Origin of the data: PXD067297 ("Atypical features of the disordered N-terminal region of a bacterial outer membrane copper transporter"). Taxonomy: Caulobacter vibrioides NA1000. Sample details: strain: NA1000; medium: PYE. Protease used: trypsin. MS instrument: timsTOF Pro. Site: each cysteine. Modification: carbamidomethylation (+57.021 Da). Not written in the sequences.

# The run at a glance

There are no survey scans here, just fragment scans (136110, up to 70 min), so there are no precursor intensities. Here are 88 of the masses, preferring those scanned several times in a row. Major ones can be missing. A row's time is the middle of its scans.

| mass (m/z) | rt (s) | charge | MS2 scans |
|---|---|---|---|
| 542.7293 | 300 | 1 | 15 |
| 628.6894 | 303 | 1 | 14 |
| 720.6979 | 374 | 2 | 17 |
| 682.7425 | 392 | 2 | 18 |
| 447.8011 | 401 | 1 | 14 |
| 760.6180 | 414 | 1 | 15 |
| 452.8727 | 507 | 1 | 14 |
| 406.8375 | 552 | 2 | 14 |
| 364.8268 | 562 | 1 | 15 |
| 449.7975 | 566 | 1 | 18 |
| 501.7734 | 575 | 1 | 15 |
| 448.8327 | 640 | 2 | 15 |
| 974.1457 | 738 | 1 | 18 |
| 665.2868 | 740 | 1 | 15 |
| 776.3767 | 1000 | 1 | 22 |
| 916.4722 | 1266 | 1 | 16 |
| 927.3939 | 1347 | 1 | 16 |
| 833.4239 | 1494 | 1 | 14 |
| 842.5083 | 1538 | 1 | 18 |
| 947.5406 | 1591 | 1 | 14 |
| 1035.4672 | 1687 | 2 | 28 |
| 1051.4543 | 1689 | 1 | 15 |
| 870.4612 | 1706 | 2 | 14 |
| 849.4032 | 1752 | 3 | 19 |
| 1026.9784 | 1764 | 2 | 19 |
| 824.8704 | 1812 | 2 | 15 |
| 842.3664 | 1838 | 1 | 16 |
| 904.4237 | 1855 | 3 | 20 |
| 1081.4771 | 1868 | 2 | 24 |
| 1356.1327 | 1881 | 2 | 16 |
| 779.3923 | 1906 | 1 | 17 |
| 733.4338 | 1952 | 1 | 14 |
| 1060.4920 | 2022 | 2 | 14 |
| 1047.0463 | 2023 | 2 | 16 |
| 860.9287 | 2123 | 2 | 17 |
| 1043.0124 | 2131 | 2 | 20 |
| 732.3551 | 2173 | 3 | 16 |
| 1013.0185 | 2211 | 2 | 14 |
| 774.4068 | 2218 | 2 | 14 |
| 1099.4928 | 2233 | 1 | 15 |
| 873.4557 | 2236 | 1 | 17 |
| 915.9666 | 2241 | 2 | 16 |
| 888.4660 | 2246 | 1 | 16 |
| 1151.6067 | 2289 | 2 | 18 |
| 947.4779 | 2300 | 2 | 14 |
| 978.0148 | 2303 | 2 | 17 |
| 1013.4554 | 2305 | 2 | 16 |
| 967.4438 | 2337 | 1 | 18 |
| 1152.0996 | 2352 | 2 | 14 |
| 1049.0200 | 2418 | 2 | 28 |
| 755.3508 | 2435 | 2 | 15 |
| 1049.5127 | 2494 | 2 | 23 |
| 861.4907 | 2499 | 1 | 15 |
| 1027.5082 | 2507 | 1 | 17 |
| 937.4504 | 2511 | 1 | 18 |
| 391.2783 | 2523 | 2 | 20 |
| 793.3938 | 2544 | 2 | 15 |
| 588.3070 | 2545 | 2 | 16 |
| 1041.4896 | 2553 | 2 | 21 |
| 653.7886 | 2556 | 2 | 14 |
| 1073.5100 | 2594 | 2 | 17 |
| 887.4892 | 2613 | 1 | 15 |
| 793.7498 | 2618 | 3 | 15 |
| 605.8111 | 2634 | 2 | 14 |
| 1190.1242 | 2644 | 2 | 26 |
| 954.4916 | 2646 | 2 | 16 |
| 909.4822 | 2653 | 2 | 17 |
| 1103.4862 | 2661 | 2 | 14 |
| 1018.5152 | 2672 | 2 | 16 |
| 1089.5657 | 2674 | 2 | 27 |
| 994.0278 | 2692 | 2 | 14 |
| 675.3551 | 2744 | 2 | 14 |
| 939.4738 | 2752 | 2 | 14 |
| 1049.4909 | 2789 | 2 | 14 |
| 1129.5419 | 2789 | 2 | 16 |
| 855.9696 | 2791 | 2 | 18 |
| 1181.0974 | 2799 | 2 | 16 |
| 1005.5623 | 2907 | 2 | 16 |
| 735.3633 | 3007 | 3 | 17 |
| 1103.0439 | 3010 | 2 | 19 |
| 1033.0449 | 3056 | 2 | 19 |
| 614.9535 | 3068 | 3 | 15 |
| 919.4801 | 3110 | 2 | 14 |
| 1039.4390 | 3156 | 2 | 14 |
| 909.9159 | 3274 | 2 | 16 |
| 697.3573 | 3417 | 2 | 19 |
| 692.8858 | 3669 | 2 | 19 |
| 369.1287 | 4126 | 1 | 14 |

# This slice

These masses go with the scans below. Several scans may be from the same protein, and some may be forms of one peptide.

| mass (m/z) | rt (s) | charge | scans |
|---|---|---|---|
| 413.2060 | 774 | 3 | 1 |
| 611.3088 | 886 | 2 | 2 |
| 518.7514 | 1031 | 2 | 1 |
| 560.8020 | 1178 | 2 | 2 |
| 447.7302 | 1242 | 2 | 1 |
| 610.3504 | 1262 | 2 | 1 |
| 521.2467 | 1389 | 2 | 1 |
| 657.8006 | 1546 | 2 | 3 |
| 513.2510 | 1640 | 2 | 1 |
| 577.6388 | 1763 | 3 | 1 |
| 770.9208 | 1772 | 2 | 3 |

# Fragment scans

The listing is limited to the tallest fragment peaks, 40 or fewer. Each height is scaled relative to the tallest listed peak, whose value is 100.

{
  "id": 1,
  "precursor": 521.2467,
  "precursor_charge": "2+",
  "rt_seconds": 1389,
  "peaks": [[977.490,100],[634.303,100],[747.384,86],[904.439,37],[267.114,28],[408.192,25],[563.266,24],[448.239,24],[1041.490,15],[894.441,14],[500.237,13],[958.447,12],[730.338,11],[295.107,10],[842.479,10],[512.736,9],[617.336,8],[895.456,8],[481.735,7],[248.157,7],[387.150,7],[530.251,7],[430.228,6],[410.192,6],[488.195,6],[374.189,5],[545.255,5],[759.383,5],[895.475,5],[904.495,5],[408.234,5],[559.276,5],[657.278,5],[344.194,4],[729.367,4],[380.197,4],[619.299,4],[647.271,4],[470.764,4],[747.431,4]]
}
Annotated peaks:
m/z 248.16: y2 +TK
m/z 448.24: y4 +EA
m/z 563.27: y5 +D
m/z 634.30: y6 +A
m/z 747.38: y7 +L
m/z 374.19: y7++
m/z 894.44: y8 +F
m/z 295.11: b2 +M[Oxidation]F
m/z 408.19: b3 +L
m/z 430.23: y4-H2O
m/z 545.26: y5-H2O
m/z 729.37: y7-H2O
m/z 344.19: b3-CH4SO
m/z 730.34: b7-CH4SO
m/z 267.11: a2
m/z 380.20: a3
m/z 512.74: prec-NH3++
m/z 1041.49: prec
m/z 387.15: int. ADEA
Ranking:
1. M[Oxidation]FLADEATK (secure, 99%)
Protein: Succinate--CoA ligase [ADP-forming] subunit alpha (sucD, A0A0H3C3C4)

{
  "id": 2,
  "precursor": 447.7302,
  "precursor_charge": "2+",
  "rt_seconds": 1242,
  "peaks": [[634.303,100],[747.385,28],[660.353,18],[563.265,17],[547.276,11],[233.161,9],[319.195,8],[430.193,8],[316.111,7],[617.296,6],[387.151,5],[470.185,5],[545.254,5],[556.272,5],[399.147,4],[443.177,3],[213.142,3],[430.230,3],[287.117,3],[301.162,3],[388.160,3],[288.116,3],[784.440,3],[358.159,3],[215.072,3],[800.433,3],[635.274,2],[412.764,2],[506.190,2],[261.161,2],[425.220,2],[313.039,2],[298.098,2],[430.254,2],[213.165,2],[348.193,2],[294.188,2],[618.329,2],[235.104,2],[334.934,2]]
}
Against scan 1, this peptide measures about 147.03 Da lighter. The peaks in common include that scan's y5, y6 and y7. Moved by the same mass: scan 1's b3 to 261.16 (b2 here).
Annotated peaks:
m/z 319.20: y3 +ATK
m/z 563.27: y5 +DE
m/z 634.30: y6 +A
m/z 747.39: y7 +L
m/z 261.16: b2 +FL
m/z 430.23: y4-H2O
m/z 545.25: y5-H2O
m/z 233.16: a2
m/z 316.11: int. ADE
m/z 387.15: int. ADEA
Ranking:
1. FLADEATK (secure, 98%)
Protein: Succinate--CoA ligase [ADP-forming] subunit alpha (sucD, A0A0H3C3C4)

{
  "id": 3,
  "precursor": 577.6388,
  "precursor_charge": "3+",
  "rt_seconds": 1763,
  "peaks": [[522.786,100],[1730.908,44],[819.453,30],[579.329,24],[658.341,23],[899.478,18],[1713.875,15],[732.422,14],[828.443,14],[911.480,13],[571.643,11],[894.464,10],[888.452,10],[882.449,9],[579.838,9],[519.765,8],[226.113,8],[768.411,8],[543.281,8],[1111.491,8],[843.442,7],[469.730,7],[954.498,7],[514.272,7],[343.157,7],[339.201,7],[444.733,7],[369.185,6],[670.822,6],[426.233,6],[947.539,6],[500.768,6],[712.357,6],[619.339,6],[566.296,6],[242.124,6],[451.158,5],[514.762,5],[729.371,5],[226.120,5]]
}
Annotated peaks: none
Ranking: no peptide assigned

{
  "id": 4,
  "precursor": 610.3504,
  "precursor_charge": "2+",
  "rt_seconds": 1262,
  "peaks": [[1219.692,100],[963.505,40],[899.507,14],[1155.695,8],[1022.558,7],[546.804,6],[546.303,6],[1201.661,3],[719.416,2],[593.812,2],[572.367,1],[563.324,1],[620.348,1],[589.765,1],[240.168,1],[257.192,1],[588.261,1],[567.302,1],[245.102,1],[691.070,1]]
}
Annotated peaks:
m/z 563.32: y5
m/z 620.35: y6 +G
m/z 719.42: y7 +V
m/z 963.51: y9 +PM[Oxidation]
m/z 546.30: y10++ +K
m/z 257.19: b2 +KK
m/z 240.17: b2-NH3
m/z 899.51: b8-H2O
m/z 1219.69: prec
m/z 546.80: y10++ isotope
Ranking:
1. KKPM[Oxidation]VGFIAGR (secure, 99%)
Protein: Succinate--CoA ligase [ADP-forming] subunit alpha (sucD, A0A0H3C3C4)

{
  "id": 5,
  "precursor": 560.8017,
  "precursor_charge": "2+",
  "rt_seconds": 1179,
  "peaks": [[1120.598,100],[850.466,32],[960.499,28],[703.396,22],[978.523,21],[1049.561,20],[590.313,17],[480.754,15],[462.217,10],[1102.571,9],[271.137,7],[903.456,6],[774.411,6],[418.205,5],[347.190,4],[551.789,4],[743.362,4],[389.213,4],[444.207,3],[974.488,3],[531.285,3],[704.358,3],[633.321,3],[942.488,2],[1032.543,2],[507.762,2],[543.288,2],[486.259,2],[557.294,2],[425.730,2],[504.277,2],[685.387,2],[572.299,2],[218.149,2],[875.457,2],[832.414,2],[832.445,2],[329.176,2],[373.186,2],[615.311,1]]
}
Annotated peaks:
m/z 218.15: y2 +AK
m/z 347.19: y3 +E
m/z 462.22: y4 +D
m/z 590.31: y5 +K
m/z 703.40: y6 +L
m/z 850.47: y7 +F
m/z 425.73: y7++
m/z 978.52: y8 +Q
m/z 1049.56: y9 +A
m/z 271.14: b3 +AAQ
m/z 418.21: b4 +F
m/z 531.29: b5 +L
m/z 774.41: b7 +KD
m/z 903.46: b8 +E
m/z 974.49: b9 +A
m/z 329.18: y3-H2O
m/z 444.21: y4-H2O
m/z 572.30: y5-H2O
m/z 685.39: y6-H2O
m/z 832.45: y7-H2O
m/z 960.50: y8-H2O
m/z 480.75: y8-H2O++
m/z 1032.54: y9-NH3
m/z 875.46: a8
m/z 551.79: prec-H2O++
m/z 1120.60: prec
m/z 504.28: int. FLKD
Ranking:
1. AAQFLKDEAK (secure, 99%)
Protein: Succinate--CoA ligase [ADP-forming] subunit alpha (sucD, A0A0H3C3C4)

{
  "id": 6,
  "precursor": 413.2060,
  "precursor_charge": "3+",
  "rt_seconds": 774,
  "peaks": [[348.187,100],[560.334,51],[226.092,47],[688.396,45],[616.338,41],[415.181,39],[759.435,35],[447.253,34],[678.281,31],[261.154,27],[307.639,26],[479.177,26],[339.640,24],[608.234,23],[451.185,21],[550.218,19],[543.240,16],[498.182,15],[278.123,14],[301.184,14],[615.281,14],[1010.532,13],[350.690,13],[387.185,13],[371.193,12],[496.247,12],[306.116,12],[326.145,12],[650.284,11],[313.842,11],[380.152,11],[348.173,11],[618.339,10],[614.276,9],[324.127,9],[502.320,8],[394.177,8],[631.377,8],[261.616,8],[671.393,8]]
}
Annotated peaks:
m/z 261.15: y3 +GGK
m/z 348.19: y4 +S
m/z 447.25: y5 +V
m/z 560.33: y6 +I
m/z 631.38: y7 +A
m/z 688.40: y8 +G
m/z 759.44: y9 +A
m/z 479.18: b4
m/z 550.22: b5 +A
m/z 678.28: b7 +GA
m/z 339.64: b7++
m/z 278.12: b3-CH4SO
m/z 415.18: b4-CH4SO
m/z 543.24: b6-CH4SO
m/z 614.28: b7-CH4SO
m/z 387.19: b8-H2O++
m/z 451.19: a4
m/z 650.28: a7
Ranking:
1. HM[Oxidation]GHAGAIVSGGK (secure, 98%)
Protein: Succinate--CoA ligase [ADP-forming] subunit alpha (sucD, A0A0H3C3C4)

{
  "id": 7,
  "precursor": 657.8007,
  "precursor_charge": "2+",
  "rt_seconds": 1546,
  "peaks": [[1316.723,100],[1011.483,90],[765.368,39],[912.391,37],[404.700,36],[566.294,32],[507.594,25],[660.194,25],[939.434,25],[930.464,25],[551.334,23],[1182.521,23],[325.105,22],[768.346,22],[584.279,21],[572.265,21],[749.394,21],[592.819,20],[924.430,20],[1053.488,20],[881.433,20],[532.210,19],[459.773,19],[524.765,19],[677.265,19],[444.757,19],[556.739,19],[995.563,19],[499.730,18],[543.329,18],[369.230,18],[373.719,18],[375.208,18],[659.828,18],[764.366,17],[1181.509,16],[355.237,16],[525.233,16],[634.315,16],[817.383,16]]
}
Annotated peaks:
m/z 912.39: y8
m/z 1011.48: y9 +V
m/z 939.43: b9
m/z 584.28: b11++ +LD
Ranking:
1. TAMVDVHGQLDE (favoured, 75%)
Protein: Uncharacterized protein (CCNA_03325, A0A0H3CBB1), if the peptide is right

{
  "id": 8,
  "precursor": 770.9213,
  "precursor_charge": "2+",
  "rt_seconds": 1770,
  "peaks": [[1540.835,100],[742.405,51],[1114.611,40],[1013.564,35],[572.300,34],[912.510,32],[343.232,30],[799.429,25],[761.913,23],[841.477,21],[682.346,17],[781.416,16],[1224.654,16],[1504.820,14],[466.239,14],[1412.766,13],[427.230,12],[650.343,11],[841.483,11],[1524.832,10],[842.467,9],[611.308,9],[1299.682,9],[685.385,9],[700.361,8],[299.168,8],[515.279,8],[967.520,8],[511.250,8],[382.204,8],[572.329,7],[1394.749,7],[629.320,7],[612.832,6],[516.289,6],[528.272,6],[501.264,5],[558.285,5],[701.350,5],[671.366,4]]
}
Annotated peaks:
m/z 343.23: y3 +PVK
m/z 515.28: y5 +GD
m/z 572.30: y6 +G
m/z 685.39: y7 +I
m/z 742.41: y8 +G
m/z 841.48: y9 +V
m/z 912.51: y10 +A
m/z 1013.56: y11 +T
m/z 1114.61: y12 +T
m/z 1299.68: y14 +GQ
m/z 650.34: y14++
m/z 1412.77: y15 +L
m/z 299.17: b4
m/z 427.23: b5 +Q
m/z 528.27: b6 +T
m/z 629.32: b7 +T
m/z 700.36: b8 +A
m/z 799.43: b9 +V
m/z 1394.75: b16
m/z 1224.65: y13-H2O
m/z 612.83: y13-H2O++
m/z 511.25: b6-NH3
m/z 611.31: b7-H2O
m/z 682.35: b8-H2O
m/z 781.42: b9-H2O
m/z 761.91: prec-H2O++
Ranking:
1. AGLGQTTAVGIGGDPVK (secure, 99%)
Protein: Succinate--CoA ligase [ADP-forming] subunit alpha (sucD, A0A0H3C3C4)

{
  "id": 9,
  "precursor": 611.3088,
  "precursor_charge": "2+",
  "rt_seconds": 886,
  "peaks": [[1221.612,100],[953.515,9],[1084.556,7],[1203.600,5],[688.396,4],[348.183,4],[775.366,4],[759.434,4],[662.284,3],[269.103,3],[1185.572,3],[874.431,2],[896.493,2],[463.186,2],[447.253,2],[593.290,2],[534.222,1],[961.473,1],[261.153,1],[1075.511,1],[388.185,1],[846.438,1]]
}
Compared with scan 6, this peptide measures about 15.99 Da lighter. Recurring here: scan 6's y3, y4, y5, y8 and y9. Shifted by that mass: that scan's b4 to 463.19, b5 to 534.22, b7 to 662.28.
Annotated peaks:
m/z 261.15: y3 +GGK
m/z 348.18: y4 +S
m/z 447.25: y5 +V
m/z 688.40: y8 +GAI
m/z 759.43: y9 +A
m/z 896.49: y10 +H
m/z 953.52: y11 +G
m/z 1084.56: y12 +M
m/z 269.10: b2 +HM
m/z 463.19: b4 +GH
m/z 534.22: b5 +A
m/z 662.28: b7 +GA
m/z 775.37: b8 +I
m/z 388.19: b8++
m/z 874.43: b9 +V
m/z 961.47: b10 +S
m/z 1075.51: b12 +GG
m/z 846.44: a9
m/z 1221.61: prec
Ranking:
1. HMGHAGAIVSGGK (secure, 99%)
Protein: Succinate--CoA ligase [ADP-forming] subunit alpha (sucD, A0A0H3C3C4)

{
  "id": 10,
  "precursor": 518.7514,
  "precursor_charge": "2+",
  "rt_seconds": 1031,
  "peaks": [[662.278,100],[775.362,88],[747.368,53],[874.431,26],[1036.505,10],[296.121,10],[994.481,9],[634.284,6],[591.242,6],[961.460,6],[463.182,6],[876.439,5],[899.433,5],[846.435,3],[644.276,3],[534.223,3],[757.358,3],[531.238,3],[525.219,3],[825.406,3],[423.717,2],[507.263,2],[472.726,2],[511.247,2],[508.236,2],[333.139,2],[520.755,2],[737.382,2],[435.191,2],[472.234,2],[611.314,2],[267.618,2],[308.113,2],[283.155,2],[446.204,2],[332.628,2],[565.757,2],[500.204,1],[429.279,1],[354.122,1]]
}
Compared with scan 9, this peptide measures about 185.11 Da lighter. Shared peaks include that scan's b4, b5, b7, b8, b9 and b10. Shifted by that mass: scan 9's y12 to 899.43 (y10 here).
Annotated peaks:
m/z 899.43: y10
m/z 463.18: b4
m/z 534.22: b5 +A
m/z 267.62: b5++
m/z 591.24: b6 +G
m/z 296.12: b6++
m/z 662.28: b7 +A
m/z 775.36: b8 +I
m/z 874.43: b9 +V
m/z 961.46: b10 +S
m/z 308.11: b3-H2O
m/z 757.36: b8-H2O
m/z 472.23: b10-H2O++
m/z 435.19: a4
m/z 634.28: a7
m/z 747.37: a8
m/z 846.44: a9
Ranking:
1. HMGHAGAIVSG (secure, 99%)
Protein: Succinate--CoA ligase [ADP-forming] subunit alpha (sucD, A0A0H3C3C4)

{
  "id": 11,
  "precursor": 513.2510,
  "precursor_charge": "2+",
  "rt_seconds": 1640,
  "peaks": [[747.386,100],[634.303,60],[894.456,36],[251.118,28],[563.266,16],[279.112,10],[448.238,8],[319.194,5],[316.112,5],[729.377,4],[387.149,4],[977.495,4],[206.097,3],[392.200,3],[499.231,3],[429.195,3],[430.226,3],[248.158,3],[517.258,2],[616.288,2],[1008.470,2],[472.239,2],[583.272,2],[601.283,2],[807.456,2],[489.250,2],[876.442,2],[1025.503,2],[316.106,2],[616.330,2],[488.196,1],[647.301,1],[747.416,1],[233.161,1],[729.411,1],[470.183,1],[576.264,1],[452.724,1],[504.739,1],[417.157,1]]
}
Compared with scan 1, this peptide measures about 15.99 Da lighter. Recurring here: scan 1's y2, y4, y5, y6, y7 and y8. Moved by the same mass: that scan's b2 to 279.11, b3 to 392.20.
Annotated peaks:
m/z 248.16: y2 +TK
m/z 319.19: y3 +A
m/z 448.24: y4 +E
m/z 563.27: y5 +D
m/z 634.30: y6 +A
m/z 747.39: y7 +L
m/z 894.46: y8 +F
m/z 279.11: b2 +MF
m/z 392.20: b3 +L
m/z 430.23: y4-H2O
m/z 616.29: y6-H2O
m/z 729.38: y7-H2O
m/z 876.44: y8-H2O
m/z 251.12: a2
m/z 504.74: prec-NH3++
m/z 316.11: int. ADE
m/z 387.15: int. ADEA
m/z 417.16: int. DEAT
m/z 429.20: int. LADE
Ranking:
1. MFLADEATK (secure, 99%)
Protein: Succinate--CoA ligase [ADP-forming] subunit alpha (sucD, A0A0H3C3C4)

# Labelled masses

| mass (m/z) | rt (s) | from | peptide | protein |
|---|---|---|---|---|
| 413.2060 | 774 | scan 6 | HM[Oxidation]GHAGAIVSGGK | sucD |
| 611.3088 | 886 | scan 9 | HMGHAGAIVSGGK | sucD |
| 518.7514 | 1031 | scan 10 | HMGHAGAIVSG | sucD |
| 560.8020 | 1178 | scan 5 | AAQFLKDEAK | sucD |
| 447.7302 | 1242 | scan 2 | FLADEATK | sucD |
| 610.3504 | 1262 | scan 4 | KKPM[Oxidation]VGFIAGR | sucD |
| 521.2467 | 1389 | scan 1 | M[Oxidation]FLADEATK | sucD |
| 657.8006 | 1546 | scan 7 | TAMVDVHGQLDE (uncertain) | Uncharacterized protein (A0A0H3CBB1), if the peptide is right |
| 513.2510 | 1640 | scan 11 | MFLADEATK | sucD |
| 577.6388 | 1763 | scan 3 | unlabelled | - |
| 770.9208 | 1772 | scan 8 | AGLGQTTAVGIGGDPVK | sucD |

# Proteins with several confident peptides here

- Scans 1, 2, 4, 5, 6, 8, 9, 10 and 11: 7 peptides of Succinate--CoA ligase [ADP-forming] subunit alpha (sucD, A0A0H3C3C4). These scans cover residues 168-184, 194-202, 218-227, 231-241 and 248-260 of its 294 residues.